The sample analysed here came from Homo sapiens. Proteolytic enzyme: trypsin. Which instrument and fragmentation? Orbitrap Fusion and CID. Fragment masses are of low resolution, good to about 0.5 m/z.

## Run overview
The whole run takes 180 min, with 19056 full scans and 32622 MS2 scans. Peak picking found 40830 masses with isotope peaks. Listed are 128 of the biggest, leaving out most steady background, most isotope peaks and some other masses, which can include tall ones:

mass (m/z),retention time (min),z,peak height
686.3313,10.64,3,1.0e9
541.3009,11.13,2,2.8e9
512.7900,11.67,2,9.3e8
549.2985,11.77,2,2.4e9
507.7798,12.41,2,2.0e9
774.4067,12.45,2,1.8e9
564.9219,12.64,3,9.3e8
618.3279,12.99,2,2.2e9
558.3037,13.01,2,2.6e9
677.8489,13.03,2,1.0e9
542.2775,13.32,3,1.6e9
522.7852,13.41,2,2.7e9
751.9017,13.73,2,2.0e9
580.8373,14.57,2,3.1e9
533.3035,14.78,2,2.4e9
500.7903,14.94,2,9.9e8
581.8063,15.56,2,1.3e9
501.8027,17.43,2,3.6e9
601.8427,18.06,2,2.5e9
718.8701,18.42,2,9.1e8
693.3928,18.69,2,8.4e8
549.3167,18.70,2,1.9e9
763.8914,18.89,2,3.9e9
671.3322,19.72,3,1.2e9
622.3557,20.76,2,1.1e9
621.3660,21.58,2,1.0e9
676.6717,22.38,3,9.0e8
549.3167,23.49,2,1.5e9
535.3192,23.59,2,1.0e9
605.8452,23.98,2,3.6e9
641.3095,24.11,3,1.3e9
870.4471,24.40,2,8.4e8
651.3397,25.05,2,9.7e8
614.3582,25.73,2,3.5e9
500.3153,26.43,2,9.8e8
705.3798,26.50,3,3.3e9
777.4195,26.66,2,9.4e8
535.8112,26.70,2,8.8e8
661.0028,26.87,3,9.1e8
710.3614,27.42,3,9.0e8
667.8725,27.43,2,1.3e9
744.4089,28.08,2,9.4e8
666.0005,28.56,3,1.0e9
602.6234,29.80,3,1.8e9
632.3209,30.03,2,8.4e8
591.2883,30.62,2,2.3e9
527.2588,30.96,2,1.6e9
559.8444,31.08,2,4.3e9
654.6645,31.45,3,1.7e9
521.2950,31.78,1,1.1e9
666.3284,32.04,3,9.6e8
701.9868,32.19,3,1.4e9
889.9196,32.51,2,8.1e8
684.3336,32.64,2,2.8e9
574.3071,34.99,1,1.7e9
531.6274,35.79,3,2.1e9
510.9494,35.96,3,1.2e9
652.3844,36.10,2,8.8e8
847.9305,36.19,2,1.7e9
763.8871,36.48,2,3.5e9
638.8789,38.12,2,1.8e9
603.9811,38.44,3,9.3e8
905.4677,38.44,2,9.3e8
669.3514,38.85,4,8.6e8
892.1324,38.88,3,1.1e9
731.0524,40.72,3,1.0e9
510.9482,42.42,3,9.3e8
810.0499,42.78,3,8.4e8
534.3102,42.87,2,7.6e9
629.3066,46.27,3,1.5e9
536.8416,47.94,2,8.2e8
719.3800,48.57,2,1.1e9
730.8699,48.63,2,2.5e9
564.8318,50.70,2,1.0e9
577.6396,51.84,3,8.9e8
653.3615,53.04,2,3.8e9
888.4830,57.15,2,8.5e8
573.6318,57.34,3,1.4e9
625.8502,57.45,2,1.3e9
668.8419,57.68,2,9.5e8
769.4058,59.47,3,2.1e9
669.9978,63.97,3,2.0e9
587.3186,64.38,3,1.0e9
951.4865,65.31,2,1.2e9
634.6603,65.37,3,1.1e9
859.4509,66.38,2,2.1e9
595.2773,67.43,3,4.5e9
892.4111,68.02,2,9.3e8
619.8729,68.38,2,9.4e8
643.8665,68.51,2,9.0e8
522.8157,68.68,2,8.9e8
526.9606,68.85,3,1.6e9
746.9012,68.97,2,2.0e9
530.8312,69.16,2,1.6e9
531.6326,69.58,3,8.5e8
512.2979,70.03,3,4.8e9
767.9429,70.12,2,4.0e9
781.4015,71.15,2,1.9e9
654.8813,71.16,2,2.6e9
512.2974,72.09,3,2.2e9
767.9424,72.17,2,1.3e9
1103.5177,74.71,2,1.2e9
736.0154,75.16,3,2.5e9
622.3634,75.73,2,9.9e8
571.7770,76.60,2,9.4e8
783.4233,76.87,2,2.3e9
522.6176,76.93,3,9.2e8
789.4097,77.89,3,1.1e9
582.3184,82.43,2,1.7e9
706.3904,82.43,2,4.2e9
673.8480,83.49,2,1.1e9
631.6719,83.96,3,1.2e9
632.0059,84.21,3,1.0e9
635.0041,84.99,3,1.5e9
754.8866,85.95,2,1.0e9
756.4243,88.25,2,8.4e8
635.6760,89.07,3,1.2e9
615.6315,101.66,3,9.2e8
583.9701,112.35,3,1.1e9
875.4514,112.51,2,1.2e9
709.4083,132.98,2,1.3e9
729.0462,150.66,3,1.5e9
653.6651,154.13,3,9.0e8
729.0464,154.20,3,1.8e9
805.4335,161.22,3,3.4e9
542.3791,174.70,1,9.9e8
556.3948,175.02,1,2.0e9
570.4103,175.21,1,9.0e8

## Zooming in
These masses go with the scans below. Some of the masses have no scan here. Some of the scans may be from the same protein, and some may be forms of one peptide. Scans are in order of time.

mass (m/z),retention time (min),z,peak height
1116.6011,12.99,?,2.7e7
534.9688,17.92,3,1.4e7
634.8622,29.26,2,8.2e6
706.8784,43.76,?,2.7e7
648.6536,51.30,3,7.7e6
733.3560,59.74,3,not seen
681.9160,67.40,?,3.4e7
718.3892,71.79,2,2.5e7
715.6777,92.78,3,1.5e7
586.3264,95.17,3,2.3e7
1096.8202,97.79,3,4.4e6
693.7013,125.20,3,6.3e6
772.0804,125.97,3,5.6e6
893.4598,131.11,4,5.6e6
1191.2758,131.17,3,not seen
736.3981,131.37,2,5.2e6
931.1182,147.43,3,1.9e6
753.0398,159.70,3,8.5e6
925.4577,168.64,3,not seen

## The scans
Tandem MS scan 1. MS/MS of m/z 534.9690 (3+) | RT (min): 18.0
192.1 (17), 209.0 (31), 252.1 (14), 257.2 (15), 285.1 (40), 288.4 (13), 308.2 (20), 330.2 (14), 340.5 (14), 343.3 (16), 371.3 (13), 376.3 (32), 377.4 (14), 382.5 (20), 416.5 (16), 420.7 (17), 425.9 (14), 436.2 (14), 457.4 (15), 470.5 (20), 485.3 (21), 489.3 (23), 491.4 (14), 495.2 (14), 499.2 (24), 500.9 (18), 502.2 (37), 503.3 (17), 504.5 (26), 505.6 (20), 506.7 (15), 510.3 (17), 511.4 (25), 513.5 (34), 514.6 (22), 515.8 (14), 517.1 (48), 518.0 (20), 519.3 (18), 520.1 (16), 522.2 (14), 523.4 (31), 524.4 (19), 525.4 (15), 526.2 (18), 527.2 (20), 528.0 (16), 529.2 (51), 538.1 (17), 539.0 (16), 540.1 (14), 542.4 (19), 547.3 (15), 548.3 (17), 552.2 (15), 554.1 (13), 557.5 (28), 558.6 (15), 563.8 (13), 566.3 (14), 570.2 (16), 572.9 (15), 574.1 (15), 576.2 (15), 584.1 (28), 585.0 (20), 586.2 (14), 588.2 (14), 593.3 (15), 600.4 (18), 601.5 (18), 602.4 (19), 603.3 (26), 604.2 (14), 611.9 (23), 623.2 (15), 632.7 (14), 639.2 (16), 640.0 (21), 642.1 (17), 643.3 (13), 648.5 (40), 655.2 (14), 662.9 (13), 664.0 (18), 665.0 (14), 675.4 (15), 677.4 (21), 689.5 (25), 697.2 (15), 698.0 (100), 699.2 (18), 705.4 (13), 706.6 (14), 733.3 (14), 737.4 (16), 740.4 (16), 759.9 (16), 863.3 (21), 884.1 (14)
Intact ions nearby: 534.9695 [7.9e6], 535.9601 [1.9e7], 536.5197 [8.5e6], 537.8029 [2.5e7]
Call: AHVQEVAQHNLK(tmt)
ID confidence: firm
Annotation: y10++ = 698.0 | prec-H2O+++ = 529.2 | y9++ = 648.5 | y1 = 376.3 | b2 = 209.0 | y3 = 603.3 | y2 = 489.3 | b8 = 863.3 | b3 = 308.2 | b9++ = 500.9 | y4 = 740.4 | b4 = 436.2

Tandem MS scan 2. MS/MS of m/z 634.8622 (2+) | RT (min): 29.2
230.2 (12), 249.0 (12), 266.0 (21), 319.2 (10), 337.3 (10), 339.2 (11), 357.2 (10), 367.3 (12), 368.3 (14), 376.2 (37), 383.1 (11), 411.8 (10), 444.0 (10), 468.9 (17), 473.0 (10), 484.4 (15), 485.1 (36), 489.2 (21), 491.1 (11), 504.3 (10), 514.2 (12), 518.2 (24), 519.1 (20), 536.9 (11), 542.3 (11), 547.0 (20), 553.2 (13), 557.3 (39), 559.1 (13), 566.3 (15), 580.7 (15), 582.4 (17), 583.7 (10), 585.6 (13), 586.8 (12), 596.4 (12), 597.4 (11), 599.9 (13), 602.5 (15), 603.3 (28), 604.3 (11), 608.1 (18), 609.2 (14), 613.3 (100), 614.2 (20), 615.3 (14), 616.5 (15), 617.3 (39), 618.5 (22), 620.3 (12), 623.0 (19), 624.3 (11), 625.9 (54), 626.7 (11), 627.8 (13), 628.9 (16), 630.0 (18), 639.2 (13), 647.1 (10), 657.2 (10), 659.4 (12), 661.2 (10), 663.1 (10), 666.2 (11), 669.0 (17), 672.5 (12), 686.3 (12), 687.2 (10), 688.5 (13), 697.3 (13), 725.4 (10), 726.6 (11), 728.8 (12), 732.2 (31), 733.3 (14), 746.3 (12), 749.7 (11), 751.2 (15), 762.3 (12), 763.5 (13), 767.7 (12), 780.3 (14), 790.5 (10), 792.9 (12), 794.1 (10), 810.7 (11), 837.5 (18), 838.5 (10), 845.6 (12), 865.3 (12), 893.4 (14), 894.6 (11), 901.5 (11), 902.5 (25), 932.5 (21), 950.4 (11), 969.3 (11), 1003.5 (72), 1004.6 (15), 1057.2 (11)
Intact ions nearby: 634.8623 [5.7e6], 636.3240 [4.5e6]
Call: HQASINELK(tmt)
ID confidence: firm
Annotation: y7 = 1003.5 | prec-H2O++ = 625.9 | y8-H2O++ = 557.3 | y1 = 376.2 | y4 = 732.2 | y2 = 489.2 | b2 = 266.0 | y6 = 932.5 | y7 M+1 = 1004.6 | y4 M+1 = 733.3 | b8 = 893.4 | b7 = 780.3 | b2-NH3 = 249.0

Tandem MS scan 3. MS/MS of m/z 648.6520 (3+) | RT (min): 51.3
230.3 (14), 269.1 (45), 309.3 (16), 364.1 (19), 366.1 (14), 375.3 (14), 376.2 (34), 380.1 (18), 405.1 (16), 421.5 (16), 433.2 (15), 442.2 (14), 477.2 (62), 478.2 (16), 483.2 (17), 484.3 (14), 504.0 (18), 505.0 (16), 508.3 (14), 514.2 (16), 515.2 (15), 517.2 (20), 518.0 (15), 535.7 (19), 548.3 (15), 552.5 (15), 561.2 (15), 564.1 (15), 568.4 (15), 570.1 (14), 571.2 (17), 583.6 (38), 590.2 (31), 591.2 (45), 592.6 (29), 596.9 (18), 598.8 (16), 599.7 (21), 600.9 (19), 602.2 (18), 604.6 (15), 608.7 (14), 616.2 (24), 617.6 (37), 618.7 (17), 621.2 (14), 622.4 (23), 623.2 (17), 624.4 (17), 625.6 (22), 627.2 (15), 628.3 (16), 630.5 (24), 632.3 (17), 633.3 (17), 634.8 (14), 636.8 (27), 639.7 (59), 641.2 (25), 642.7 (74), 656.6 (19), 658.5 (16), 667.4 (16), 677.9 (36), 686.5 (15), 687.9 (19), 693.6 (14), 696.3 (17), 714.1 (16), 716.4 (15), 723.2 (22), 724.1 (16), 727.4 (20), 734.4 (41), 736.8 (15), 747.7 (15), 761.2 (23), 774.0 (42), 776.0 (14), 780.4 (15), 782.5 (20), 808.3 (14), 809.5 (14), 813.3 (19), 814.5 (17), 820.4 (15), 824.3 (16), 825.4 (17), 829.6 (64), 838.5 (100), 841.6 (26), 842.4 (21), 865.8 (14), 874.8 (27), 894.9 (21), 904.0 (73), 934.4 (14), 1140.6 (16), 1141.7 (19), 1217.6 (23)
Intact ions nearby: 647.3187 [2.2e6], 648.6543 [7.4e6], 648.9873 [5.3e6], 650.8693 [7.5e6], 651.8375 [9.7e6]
Call: HMETFDQNVDHITK(tmt)
ID confidence: firm
Annotation: y12++ = 838.5 | prec-H2O+++ = 642.7 | y13++ = 904.0 | y2 = 477.2 | b2 = 269.1 | y11++ = 774.0 | b12++ = 734.4 | b11++ = 677.9 | y1 = 376.2 | y3 = 590.2 | b6 = 761.2 | y5 = 842.4 | y4 = 727.4 | b3-H2O = 380.1 | y5-NH3 = 825.4 | y2 M+1 = 478.2

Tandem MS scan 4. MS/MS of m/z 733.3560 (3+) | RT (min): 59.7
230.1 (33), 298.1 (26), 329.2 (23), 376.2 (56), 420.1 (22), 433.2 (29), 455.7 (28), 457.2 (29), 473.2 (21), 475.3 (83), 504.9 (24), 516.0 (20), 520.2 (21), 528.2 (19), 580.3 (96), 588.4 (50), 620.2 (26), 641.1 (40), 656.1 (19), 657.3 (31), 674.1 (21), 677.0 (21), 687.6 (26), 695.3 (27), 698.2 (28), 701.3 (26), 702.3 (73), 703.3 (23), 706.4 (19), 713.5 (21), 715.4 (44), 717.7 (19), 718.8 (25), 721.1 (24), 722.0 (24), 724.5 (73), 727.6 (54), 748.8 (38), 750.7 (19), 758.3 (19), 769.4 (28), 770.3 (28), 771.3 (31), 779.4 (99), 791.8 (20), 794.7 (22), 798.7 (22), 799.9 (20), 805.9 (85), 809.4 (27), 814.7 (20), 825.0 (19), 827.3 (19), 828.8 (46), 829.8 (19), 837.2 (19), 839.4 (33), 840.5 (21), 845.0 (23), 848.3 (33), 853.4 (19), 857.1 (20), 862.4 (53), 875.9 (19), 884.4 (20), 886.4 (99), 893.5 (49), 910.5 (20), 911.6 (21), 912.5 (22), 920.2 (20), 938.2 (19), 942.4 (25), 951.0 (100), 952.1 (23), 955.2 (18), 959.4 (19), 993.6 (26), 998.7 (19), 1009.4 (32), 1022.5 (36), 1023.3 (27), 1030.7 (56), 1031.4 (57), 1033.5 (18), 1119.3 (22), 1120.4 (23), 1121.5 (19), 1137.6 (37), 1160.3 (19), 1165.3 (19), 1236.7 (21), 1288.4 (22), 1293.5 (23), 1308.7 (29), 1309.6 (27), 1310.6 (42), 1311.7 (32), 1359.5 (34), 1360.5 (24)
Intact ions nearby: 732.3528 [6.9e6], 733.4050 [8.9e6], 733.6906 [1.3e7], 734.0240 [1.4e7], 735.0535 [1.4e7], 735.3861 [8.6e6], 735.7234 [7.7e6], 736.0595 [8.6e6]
Call: HC(cam)DEVGFNAEEAHNIVK(tmt)
ID confidence: firm
Annotation: y15++ = 951.0 | y12++ = 779.4 | b10++ = 580.3 | b14++ = 805.9 | y2 = 475.3 | y4 = 702.3 | y16++ = 1031.4 | y1 = 376.2 | prec-H2O+++ = 727.6 | b15++ = 862.4 | y3 = 588.4 | y14++ = 893.5 | y13++ = 828.8 | b5 = 641.1 | b13++ = 748.8 | b12 = 1359.5 | y5 = 839.4 | y6++ = 455.7 | b6 = 698.2 | b2 = 298.1 | y9++ = 620.2 | b12 M+1 = 1360.5 | y4 M+1 = 703.3 | b11 = 1288.4 | y12+++ or y7++ = 520.2 | y5 M+1 = 840.5 | b9++ = 516.0 | y6 = 910.5 | b7-H2O = 827.3

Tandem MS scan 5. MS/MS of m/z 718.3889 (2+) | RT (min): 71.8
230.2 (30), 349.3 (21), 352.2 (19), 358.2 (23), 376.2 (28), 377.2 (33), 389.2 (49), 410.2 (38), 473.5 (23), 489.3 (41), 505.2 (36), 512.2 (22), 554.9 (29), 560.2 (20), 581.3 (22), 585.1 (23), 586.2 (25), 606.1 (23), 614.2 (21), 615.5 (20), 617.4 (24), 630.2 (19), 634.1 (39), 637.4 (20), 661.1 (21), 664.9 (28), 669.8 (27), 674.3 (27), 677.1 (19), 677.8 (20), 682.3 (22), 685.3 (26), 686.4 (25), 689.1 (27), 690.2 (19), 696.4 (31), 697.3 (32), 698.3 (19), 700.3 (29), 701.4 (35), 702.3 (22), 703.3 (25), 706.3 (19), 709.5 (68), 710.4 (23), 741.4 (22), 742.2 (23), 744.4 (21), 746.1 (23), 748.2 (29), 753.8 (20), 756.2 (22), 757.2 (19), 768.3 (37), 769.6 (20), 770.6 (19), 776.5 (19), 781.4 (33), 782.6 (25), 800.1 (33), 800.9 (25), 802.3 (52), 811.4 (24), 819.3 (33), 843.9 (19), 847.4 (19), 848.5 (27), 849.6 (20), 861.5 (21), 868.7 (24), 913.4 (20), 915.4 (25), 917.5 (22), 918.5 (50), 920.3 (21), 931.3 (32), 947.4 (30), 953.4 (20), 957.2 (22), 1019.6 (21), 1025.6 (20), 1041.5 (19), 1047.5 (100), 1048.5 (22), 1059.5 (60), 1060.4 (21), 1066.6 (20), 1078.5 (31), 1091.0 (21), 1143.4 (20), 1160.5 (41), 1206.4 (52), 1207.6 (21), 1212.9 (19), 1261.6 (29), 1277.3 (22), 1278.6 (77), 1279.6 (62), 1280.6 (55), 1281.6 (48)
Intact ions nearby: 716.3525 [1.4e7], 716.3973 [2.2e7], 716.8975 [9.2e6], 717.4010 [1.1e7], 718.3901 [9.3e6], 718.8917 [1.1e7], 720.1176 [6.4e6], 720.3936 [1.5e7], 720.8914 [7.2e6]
Call: (tmt)-FQENAVEITR
ID confidence: firm
Annotation: b7 = 1047.5 | prec-H2O++ = 709.5 | y9 = 1059.5 | y7 = 802.3 | b6 = 918.5 | y3 = 389.2 | b8 = 1160.5 | b3 = 634.1 | b2 = 505.2 | b5 = 819.3 | b1 = 377.2 | y8 = 931.3 | b9 = 1261.6 | b4 = 748.2 | b7 M+1 = 1048.5 | y9 M+1 = 1060.4 | y8-H2O = 913.4 | y9-H2O = 1041.5

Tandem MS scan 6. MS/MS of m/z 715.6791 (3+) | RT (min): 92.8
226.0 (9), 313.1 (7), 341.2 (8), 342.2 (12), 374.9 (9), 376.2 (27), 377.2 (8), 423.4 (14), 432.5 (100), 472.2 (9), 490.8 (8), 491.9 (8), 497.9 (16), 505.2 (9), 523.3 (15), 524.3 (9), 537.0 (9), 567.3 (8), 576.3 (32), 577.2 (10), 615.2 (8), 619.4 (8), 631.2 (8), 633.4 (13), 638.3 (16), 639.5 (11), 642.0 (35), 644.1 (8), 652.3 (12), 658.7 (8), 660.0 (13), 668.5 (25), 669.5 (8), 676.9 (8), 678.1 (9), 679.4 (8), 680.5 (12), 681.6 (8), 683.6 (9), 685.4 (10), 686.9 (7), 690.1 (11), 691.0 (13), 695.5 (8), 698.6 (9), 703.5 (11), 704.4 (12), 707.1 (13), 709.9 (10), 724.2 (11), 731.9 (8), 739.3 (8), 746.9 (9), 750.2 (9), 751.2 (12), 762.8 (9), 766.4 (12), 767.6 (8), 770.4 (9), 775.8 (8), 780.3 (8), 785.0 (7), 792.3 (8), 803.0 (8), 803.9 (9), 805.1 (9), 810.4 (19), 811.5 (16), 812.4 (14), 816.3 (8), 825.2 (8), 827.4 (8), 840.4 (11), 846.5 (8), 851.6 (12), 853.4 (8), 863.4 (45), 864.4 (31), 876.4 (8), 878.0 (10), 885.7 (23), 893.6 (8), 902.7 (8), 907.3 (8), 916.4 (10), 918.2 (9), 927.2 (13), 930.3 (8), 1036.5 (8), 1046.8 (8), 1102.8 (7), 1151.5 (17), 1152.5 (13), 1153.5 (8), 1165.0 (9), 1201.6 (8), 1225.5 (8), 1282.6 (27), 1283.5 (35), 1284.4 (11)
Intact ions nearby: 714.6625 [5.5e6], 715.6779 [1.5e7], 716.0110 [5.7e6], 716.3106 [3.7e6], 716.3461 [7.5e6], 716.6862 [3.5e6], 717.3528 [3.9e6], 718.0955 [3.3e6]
Call: (tmt)-YDNTSPEDMPQDFK(tmt)
ID confidence: firm
Annotation: y5++ = 432.5 | y5 = 863.4 | b9++ = 642.0 | b8++ = 576.3 | y5 M+1 = 864.4 | y1 = 376.2 | b9 = 1282.6 | y9++ = 668.5 | b5 or y12-H2O++ = 810.4 | b8 = 1151.5 | y6++ = 497.9 | y3 = 638.3 | y2 = 523.3 | b8 M+1 = 1152.5 | y4 = 766.4 | prec-H2O+++ = 709.9 | y11++ = 762.8 | y1 M+1 = 377.2 | b6 = 907.3 | y4 M+1 = 767.6 | b8-H2O++ = 567.3 | b5-H2O = 792.3 | b7 = 1036.5 | b12-H2O++ = 803.0

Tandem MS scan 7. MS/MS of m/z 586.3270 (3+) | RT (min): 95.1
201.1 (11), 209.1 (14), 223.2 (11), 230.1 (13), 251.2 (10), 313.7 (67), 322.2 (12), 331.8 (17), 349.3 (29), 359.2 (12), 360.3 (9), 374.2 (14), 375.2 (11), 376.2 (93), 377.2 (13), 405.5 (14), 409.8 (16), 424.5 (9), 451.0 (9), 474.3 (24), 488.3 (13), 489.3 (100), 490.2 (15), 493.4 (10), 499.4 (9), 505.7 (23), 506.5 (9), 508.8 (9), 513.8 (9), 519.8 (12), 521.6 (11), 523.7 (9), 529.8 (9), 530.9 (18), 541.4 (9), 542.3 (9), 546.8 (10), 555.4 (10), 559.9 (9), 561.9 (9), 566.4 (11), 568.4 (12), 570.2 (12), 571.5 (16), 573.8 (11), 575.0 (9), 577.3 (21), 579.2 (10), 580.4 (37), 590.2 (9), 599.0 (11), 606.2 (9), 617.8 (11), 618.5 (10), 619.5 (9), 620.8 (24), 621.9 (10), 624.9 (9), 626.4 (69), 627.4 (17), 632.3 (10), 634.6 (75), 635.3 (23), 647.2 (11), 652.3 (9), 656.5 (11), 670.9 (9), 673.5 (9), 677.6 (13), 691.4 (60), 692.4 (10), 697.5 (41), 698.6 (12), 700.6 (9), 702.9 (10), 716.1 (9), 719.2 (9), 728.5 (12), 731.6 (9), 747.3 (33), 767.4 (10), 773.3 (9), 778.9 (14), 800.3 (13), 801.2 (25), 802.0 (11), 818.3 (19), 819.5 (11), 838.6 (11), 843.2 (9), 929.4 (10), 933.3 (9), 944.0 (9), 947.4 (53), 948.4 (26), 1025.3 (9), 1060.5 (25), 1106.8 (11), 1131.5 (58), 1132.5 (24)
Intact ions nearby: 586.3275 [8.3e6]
Call: (tmt)-EQMEAEIAHLK(tmt)
ID confidence: firm
Annotation: y2 = 489.3 | y1 = 376.2 | b9++ = 634.6 | y3 = 626.4 | y3++ = 313.7 | b10++ = 691.4 | b8 = 1131.5 | b6 = 947.4 | y4 = 697.5 | prec-H2O+++ = 580.4 | b4 = 747.3 | b6 M+1 = 948.4 | b7 = 1060.5 | b6++ = 474.3 | b8 M+1 = 1132.5 | y7++ = 505.7 | b5 = 818.3 | b7++ = 530.9 | y3 M+1 = 627.4 | b5++ = 409.8 | y2 M+1 = 490.2 | y1 M+1 = 377.2 | y4 M+1 = 698.6 | y8++ = 570.2 | b1 = 359.2 | b5 M+1 = 819.5 | b8++ = 566.4 | b6-H2O = 929.4

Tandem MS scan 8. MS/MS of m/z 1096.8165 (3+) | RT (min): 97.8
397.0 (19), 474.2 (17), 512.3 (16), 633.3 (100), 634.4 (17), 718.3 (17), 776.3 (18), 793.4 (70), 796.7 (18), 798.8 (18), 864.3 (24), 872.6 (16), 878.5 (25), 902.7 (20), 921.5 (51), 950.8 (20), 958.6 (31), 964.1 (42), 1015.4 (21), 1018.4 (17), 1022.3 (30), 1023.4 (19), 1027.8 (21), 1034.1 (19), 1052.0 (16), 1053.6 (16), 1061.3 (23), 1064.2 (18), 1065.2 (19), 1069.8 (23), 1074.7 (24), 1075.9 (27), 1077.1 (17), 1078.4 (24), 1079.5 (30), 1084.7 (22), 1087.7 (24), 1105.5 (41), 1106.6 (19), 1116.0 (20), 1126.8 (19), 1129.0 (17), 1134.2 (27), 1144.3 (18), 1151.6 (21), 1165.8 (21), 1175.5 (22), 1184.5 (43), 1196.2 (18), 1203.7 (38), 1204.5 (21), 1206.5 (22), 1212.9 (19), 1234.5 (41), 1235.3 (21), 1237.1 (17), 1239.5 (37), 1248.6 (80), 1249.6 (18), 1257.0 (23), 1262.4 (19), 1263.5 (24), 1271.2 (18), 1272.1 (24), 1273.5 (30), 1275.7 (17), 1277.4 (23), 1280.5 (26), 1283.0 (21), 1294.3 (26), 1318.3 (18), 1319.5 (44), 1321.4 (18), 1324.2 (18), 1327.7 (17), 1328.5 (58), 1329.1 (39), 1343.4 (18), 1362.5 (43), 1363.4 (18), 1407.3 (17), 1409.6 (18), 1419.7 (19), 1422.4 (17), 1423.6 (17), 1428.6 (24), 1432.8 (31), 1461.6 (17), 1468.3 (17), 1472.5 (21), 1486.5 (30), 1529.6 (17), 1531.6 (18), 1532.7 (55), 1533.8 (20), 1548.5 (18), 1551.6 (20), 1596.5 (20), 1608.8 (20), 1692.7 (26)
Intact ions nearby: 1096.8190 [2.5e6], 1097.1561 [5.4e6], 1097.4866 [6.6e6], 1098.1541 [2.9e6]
Call: (tmt)-GTSGDAC(cam)NLEQGLC(cam)GC(cam)VEETGAC(cam)PC(cam)K(tmt)
ID confidence: firm
Annotation: y3 = 633.3 | b22++ = 1248.6 | y4 = 793.4 | b23++ = 1328.5 | b13 = 1532.7 | y6 = 921.5 | b23-H2O++ = 1319.5 | b20++ = 1184.5 | b11 = 1362.5 | y15++ = 964.1 | b10 = 1234.5 | b9 = 1105.5 | b22-H2O++ = 1239.5 | y7 = 1022.3 | b19++ = 1134.2 | y9 = 1280.5 | b14 = 1692.7 | y9-NH3 = 1263.5 | y5 = 864.3 | y19++ or a10 = 1206.5 | b20-H2O++ = 1175.5 | b10 M+1 = 1235.3 | y8 = 1151.6 | y16++ = 1027.8 | b13 M+1 = 1533.8 | b21++ = 1212.9 | b12 = 1419.7 | y7 M+1 = 1023.4 | b9 M+1 = 1106.6 | y4-NH3 = 776.3 | y12++ = 798.8 | y21++ = 1321.4 | b11 M+1 = 1363.4 | y3 M+1 = 634.4 | b6 = 718.3

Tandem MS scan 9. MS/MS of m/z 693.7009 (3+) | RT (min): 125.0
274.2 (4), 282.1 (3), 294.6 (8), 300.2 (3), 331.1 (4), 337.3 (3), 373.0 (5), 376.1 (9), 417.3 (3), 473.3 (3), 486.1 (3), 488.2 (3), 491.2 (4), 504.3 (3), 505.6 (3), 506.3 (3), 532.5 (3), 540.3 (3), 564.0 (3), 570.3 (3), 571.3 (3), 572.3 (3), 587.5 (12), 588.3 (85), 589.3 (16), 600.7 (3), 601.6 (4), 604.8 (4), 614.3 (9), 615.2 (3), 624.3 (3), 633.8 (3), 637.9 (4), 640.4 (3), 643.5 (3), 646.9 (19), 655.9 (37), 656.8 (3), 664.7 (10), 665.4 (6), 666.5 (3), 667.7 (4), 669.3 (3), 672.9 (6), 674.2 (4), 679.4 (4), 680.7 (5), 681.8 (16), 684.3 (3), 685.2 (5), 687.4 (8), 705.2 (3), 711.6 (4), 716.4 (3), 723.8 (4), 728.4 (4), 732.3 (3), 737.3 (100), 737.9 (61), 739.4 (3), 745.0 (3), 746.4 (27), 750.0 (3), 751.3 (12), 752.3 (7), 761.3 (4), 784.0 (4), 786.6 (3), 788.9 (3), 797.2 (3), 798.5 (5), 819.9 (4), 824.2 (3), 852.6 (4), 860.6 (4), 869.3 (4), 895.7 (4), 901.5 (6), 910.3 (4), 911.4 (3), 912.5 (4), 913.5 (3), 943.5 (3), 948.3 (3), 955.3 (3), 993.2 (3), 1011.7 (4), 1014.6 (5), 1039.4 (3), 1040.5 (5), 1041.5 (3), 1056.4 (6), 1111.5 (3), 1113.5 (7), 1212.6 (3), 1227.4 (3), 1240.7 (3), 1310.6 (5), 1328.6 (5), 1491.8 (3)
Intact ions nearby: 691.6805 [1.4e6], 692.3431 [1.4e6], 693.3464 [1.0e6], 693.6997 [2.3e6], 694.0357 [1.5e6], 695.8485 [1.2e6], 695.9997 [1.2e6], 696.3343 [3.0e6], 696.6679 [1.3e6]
Call: (tmt)-LLDPEDVDTTYPDK(tmt)
ID confidence: firm
Annotation: b11-H2O++ = 737.3 | y3 = 588.3 | b10-H2O++ = 655.9 | b11++ = 746.4 | y3 M+1 = 589.3 | y4 = 751.3 | b10++ = 664.7 | y1 = 376.1 | b9++ = 614.3 | y4 M+1 = 752.3 | b10 = 1328.6 | b6 = 912.5 | y2 = 491.2 | b9 = 1227.4 | y3-H2O = 570.3

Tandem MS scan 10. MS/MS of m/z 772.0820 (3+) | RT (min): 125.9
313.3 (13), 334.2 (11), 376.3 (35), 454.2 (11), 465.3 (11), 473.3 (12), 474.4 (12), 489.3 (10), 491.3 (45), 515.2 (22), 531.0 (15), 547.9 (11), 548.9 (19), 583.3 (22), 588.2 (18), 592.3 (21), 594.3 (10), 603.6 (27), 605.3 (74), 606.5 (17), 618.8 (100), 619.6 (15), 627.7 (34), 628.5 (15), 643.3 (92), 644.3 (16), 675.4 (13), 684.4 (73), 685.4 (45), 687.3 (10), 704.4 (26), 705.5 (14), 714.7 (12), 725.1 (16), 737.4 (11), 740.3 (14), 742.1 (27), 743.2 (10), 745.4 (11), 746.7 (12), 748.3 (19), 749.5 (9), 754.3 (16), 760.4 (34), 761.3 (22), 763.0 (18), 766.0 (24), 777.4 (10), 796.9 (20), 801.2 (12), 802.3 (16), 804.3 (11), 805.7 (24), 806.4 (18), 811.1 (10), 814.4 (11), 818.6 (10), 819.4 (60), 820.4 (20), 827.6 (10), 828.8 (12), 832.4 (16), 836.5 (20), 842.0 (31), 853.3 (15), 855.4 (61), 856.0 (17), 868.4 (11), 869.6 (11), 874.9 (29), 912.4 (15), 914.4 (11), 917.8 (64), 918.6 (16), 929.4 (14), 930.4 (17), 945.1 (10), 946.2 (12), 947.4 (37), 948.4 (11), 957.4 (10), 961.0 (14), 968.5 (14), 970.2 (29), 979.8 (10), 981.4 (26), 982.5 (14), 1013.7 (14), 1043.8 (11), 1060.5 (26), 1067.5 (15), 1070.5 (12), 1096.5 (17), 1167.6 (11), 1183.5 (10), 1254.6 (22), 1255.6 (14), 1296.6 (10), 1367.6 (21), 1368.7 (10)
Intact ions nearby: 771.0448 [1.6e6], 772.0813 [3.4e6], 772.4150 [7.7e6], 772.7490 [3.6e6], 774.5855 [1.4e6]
Call: (tmt)-GDIQPQLDSALQDVNDK(tmt)
ID confidence: firm
Annotation: b10-H2O++ = 618.8 | b4 = 643.3 | y3 = 605.3 | b11++ = 684.4 | b14++ = 855.4 | y5 = 819.4 | y2 = 491.3 | y6 = 947.4 | y1 = 376.3 | b10++ = 627.7 | b16++ = 970.2 | y4 = 704.4 | y7 = 1060.5 | b3 = 515.2 | b10 = 1254.6 | b9++ = 592.3 | b11 = 1367.6 | y13++ = 836.5 | y5 M+1 = 820.4 | b8++ = 548.9 | b12++ = 748.3 | y3-NH3 = 588.2 | b8 = 1096.5 | b4 M+1 = 644.3 | y5-NH3 = 802.3 | b15++ = 912.4 | y4 M+1 = 705.5 | b5 = 740.3 | b10 M+1 = 1255.6 | b6 = 868.4 | y6 M+1 = 948.4 | y4-NH3 = 687.3 | b11 M+1 = 1368.7 | b9 = 1183.5

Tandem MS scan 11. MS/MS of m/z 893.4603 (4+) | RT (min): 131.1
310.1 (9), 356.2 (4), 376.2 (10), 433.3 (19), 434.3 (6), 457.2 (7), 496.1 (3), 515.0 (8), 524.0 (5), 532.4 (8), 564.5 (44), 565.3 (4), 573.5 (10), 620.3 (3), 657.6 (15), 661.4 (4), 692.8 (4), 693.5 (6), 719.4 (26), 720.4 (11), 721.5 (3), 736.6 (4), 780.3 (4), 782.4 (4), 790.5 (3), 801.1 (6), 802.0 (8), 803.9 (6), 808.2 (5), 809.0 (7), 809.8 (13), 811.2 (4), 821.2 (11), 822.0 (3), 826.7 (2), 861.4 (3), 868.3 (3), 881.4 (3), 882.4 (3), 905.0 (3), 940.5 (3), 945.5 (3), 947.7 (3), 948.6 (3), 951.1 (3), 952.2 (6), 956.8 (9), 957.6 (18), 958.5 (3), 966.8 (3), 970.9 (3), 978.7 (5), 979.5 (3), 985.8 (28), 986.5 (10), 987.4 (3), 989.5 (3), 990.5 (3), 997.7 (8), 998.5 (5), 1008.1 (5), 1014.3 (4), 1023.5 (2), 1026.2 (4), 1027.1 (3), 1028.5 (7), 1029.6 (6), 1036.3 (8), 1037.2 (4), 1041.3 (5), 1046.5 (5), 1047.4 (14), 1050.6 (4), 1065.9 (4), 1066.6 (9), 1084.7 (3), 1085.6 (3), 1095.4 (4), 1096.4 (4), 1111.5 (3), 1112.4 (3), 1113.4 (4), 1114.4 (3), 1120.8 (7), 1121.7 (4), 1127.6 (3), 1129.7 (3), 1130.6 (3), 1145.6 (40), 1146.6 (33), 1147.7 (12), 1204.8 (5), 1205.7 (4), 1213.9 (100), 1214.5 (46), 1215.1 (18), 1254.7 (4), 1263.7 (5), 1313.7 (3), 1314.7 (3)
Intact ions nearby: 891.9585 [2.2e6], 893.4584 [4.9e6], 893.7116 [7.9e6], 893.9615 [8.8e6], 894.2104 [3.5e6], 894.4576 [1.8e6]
Call: (tmt)-VAGYVPETVPEETGPEAGSSAPGIGGAAEEVGK(tmt)
ID confidence: firm
Annotation: y24++ = 1213.9 | b9 = 1145.6 | b9 M+1 = 1146.6 | y20++ = 985.8 | b5 = 719.4 | y2 = 433.3 | b5 M+1 = 720.4 | b9++ = 573.5 | y1 = 376.2 | y19++ = 956.8 | y3 = 532.4 | y21++ = 1036.3 | b3 = 457.2 | y2 M+1 = 434.3 | y4 = 661.4 | y6 = 861.4 | y5 = 790.5 | b7 = 945.5 | b9-H2O = 1127.6 | y8 = 989.5 | b4 = 620.3

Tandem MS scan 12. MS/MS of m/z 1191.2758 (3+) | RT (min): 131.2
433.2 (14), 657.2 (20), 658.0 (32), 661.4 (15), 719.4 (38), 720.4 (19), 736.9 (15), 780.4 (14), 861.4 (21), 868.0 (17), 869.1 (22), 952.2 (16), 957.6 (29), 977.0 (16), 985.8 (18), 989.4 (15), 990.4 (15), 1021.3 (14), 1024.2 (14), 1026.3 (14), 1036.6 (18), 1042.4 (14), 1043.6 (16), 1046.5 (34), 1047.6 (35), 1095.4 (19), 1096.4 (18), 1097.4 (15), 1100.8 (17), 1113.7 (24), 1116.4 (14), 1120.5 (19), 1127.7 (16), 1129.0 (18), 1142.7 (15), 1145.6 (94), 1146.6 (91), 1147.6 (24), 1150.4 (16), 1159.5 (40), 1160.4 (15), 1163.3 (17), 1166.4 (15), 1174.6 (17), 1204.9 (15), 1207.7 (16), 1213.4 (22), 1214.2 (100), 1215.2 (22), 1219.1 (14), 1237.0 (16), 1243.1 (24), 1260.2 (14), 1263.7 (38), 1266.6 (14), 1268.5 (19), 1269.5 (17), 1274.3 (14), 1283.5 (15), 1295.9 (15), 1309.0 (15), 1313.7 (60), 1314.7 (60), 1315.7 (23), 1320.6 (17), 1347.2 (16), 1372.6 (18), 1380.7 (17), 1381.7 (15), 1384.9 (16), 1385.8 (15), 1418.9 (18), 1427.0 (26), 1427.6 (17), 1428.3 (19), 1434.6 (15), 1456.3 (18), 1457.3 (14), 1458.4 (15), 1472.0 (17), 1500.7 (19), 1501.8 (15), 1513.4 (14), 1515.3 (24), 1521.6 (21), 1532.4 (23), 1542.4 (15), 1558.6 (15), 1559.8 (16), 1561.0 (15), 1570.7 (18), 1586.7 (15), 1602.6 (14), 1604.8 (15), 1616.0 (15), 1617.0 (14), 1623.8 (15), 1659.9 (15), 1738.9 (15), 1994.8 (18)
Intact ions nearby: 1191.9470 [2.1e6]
Call: (tmt)-VAGYVPETVPEETGPEAGSSAPGIGGAAEEVGK(tmt) via the M+1 peak
ID confidence: firm
Annotation: b9 = 1145.6 | y12 or y26++ = 1313.7 | y10 = 1159.5 | b5 = 719.4 | y9 or b8 = 1046.5 | y6 = 861.4 | b21-H2O++ = 1120.5 | b5 M+1 = 720.4 | b12 = 1500.7 | y22++ = 1100.8 | b26++ = 1320.6 | y15 M+1 = 1559.8 | y4 = 661.4 | b12 M+1 = 1501.8 | y8 = 989.4 | y31++ = 1586.7 | y10 M+1 = 1160.4 | y15 = 1558.6 | y2 = 433.2

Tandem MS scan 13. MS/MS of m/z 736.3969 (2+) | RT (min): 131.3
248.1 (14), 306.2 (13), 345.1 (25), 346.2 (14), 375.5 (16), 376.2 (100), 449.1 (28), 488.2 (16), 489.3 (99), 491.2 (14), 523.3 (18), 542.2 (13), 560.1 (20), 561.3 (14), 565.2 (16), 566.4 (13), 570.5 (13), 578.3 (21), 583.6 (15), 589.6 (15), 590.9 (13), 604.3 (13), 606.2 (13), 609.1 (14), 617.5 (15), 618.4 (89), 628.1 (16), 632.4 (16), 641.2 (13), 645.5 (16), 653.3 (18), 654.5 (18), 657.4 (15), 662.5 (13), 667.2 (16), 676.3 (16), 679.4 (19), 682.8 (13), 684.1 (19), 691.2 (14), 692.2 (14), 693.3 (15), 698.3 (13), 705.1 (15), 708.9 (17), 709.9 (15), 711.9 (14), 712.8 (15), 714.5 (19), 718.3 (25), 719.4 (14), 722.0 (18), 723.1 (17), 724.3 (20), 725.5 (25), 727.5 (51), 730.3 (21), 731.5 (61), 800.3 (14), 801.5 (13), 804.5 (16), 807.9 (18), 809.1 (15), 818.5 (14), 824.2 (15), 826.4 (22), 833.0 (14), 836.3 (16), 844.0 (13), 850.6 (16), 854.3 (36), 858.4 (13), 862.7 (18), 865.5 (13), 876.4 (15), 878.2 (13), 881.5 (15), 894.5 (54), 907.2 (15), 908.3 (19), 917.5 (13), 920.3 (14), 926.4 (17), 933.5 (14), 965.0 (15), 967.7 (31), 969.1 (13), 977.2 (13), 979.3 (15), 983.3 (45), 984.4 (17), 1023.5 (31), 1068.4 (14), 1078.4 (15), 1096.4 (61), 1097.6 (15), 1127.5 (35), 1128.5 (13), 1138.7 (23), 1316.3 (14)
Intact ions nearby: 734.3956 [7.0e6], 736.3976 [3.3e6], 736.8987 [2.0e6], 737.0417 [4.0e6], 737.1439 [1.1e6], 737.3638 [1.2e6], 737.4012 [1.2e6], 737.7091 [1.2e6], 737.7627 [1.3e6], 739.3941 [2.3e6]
Call: YGIDEYLELK(tmt)
ID confidence: firm
Annotation: y1 = 376.2 | y2 = 489.3 | y3 = 618.4 | b9 = 1096.4 | y4 = 731.5 | y5 = 894.5 | prec-H2O++ = 727.5 | b8 = 983.3 | b7 = 854.3 | y6 = 1023.5 | b4 = 449.1 | y7 = 1138.7 | b5-H2O = 560.1 | b8 M+1 = 984.4 | b7-H2O = 836.3 | b9-H2O = 1078.4 | y5-H2O = 876.4 | b9 M+1 = 1097.6 | a3 = 306.2

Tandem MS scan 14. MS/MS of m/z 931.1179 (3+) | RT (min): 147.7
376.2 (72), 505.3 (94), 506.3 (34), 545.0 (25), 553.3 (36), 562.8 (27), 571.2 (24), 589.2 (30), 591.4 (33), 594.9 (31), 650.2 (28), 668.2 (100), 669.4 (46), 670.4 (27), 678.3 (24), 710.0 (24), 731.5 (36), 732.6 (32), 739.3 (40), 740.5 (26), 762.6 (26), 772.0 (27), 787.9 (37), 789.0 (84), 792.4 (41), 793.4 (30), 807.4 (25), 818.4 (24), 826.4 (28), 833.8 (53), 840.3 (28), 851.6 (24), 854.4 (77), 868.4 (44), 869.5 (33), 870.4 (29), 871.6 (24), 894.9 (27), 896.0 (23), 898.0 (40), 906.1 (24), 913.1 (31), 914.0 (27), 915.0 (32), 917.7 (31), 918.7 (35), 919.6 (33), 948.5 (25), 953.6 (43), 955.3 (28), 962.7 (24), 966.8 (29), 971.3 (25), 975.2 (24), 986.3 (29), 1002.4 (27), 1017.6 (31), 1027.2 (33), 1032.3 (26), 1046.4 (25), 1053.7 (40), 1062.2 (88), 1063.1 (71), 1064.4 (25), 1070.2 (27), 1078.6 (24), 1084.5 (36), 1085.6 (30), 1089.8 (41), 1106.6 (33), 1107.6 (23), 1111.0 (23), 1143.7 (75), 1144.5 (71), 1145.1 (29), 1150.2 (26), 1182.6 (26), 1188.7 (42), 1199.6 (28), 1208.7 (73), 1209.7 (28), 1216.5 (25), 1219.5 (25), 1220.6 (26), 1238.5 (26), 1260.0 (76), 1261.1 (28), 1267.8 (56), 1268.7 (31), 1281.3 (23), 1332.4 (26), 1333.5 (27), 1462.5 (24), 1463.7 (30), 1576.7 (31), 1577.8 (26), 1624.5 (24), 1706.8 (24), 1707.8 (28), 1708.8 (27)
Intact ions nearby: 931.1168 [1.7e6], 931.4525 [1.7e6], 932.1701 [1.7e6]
Call: (tmt)-M(ox)TLSN(deam)PSELDELMSEEAYEK(tmt)
ID confidence: fair
Annotation: y3 = 668.2 | y2 = 505.3 | b12++ = 789.0 | b13++ = 854.4 | b19++ = 1208.7 | y1 = 376.2 | b18++ = 1144.5 | y3 M+1 = 669.4 | y5 = 868.4 | b15-H2O++ = 953.6 | b14++ = 898.0 | y4 = 739.3 | y7 = 1084.5 | y2 M+1 = 506.3 | b8 = 1106.6 | b3 = 591.4 | b16++ = 1027.2 | b12 = 1576.7 | b11 = 1463.7 | y7 M+1 = 1085.6 | b13 = 1707.8 | b13 M+1 = 1708.8 | b12 M+1 = 1577.8 | b9 = 1219.5 | b15++ = 962.7 | b4 = 678.3 | b8 M+1 = 1107.6

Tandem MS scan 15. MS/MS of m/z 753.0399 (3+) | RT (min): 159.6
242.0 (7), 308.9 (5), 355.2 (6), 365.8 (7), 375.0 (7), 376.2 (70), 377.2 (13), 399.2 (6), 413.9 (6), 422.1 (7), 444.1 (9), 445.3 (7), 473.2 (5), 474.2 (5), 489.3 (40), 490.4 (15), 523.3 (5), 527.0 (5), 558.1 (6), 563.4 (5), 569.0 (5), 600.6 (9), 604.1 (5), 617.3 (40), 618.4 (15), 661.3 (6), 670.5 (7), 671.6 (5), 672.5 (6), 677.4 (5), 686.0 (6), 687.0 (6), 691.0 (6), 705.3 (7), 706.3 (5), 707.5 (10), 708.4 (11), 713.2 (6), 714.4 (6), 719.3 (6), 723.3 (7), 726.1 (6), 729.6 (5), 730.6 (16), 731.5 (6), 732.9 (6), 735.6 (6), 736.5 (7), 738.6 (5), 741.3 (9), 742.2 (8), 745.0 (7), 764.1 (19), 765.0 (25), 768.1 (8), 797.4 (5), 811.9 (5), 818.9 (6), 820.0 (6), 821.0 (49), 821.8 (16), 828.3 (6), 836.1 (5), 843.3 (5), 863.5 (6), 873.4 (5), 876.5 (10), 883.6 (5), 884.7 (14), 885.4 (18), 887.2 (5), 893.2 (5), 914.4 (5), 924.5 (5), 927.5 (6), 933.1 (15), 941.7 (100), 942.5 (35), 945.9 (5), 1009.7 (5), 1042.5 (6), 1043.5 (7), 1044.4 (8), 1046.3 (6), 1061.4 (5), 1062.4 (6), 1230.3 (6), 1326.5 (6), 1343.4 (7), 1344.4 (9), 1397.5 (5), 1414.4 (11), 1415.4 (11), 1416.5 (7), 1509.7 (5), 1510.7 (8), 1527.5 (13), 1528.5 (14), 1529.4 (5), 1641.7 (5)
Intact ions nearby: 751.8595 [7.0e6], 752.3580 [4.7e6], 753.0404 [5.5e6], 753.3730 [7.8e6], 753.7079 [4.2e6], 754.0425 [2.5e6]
Call: EFDDDTYDNDIALLQLK(tmt)
ID confidence: firm
Annotation: b16++ = 941.7 | y1 = 376.2 | b14++ = 821.0 | y2 = 489.3 | y3 = 617.3 | b13++ = 764.1 | y4 = 730.6 | y2 M+1 = 490.4 | y3 M+1 = 618.4 | b15++ = 884.7 | b13 M+1 = 1528.5 | y1 M+1 = 377.2 | b13 = 1527.5 | b12 M+1 = 1415.4 | b12 = 1414.4 | b12++ = 707.5 | y11++ = 768.1 | b11 = 1343.4 | b6 = 723.3 | b6-H2O = 705.3 | b9++ = 558.1 | y4 M+1 = 731.5 | b10 = 1230.3 | b12-NH3 = 1397.5

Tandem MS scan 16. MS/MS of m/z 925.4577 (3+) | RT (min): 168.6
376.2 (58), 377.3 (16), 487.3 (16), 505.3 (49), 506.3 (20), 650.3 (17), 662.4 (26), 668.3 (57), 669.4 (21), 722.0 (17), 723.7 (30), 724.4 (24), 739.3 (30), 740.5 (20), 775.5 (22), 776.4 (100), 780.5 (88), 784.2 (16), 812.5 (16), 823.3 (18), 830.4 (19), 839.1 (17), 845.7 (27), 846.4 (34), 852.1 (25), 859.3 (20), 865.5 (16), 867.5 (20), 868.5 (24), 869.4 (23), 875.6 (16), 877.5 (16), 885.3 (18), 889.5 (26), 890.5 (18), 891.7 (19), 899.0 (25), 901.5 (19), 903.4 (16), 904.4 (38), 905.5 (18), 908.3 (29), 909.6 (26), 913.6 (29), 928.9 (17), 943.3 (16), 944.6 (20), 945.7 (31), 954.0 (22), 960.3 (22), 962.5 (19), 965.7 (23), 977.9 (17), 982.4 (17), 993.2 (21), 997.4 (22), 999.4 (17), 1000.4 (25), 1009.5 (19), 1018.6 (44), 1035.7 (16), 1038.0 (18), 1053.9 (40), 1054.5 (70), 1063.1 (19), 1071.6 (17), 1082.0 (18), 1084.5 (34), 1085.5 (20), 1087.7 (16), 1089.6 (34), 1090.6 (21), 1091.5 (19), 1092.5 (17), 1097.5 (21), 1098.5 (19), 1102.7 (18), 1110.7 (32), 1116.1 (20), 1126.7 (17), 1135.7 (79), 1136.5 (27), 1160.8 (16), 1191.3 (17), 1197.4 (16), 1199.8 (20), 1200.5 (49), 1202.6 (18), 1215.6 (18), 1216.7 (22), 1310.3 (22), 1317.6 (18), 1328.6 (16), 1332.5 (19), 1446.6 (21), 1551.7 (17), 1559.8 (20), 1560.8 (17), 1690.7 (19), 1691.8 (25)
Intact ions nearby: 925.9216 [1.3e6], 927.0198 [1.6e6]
Call: (tmt)-MTLSNPSELDELMSEEAYEK(tmt)
ID confidence: firm
Annotation: b5 = 776.4 | b12++ = 780.5 | b18++ = 1135.7 | y1 = 376.2 | y3 = 668.3 | b19++ = 1200.5 | y2 = 505.3 | b16++ = 1018.6 | b17++ = 1053.9 | b8 = 1089.6 | y7 = 1084.5 | b11++ = 723.7 | y4 = 739.3 | b4 = 662.4 | b14++ = 889.5 | y15++ = 1000.4 | y5 = 868.5 | b15++ = 954.0 | y6 = 997.4 | y3 M+1 = 669.4 | b8 M+1 = 1090.6 | b11 = 1446.6 | y2 M+1 = 506.3 | y7 M+1 = 1085.5 | b12 = 1559.8 | y8 = 1215.6 | b9 = 1202.6 | b10 = 1317.6 | y3-H2O or b10-H2O++ = 650.3 | b12 M+1 = 1560.8 | y2-H2O = 487.3 | y1 M+1 = 377.3 | y9 = 1328.6

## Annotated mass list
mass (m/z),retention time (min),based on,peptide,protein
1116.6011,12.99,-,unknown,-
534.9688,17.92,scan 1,AHVQEVAQHNLK(tmt),KTN1
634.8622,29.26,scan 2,HQASINELK(tmt),EPB41L1
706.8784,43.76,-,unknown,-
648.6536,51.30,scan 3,HMETFDQNVDHITK(tmt),DMD
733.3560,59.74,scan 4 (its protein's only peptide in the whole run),HC(cam)DEVGFNAEEAHNIVK(tmt),DYNLT3 (rests on one peptide)
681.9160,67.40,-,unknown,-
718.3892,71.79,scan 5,(tmt)-FQENAVEITR,LAMA1
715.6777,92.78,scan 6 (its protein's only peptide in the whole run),(tmt)-YDNTSPEDMPQDFK(tmt),SLCO2B1 (rests on one peptide)
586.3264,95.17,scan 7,(tmt)-EQMEAEIAHLK(tmt),KTN1
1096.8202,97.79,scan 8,(tmt)-GTSGDAC(cam)NLEQGLC(cam)GC(cam)VEETGAC(cam)PC(cam)K(tmt),LAMA1
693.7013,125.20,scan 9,(tmt)-LLDPEDVDTTYPDK(tmt),DMD
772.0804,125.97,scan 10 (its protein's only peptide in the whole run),(tmt)-GDIQPQLDSALQDVNDK(tmt),MTSS1 (rests on one peptide)
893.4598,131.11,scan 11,(tmt)-VAGYVPETVPEETGPEAGSSAPGIGGAAEEVGK(tmt),FGD5
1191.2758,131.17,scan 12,(tmt)-VAGYVPETVPEETGPEAGSSAPGIGGAAEEVGK(tmt) via the M+1 peak,FGD5
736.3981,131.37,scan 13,YGIDEYLELK(tmt),ALDH5A1
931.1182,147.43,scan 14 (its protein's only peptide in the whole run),(tmt)-M(ox)TLSN(deam)PSELDELMSEEAYEK(tmt) (uncertain),"GCSH, if the peptide is right (rests on one peptide)"
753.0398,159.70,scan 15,EFDDDTYDNDIALLQLK(tmt),PLAT
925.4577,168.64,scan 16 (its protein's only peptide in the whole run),(tmt)-MTLSNPSELDELMSEEAYEK(tmt),GCSH (rests on one peptide)

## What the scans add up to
- Scans 1 and 7: 2 peptides of Kinectin (KTN1, Q86UP2). These scans cover residues 413-423 and 909-920 of its 1357 residues.
- Scans 3 and 9: 2 peptides of Dystrophin (DMD, P11532). These scans cover residues 212-225 and 1680-1693 of its 3685 residues.
- Scans 5 and 8: 2 peptides of Laminin subunit alpha-1 (LAMA1, P25391). These scans cover residues 1096-1121 and 1979-1988 of its 3075 residues.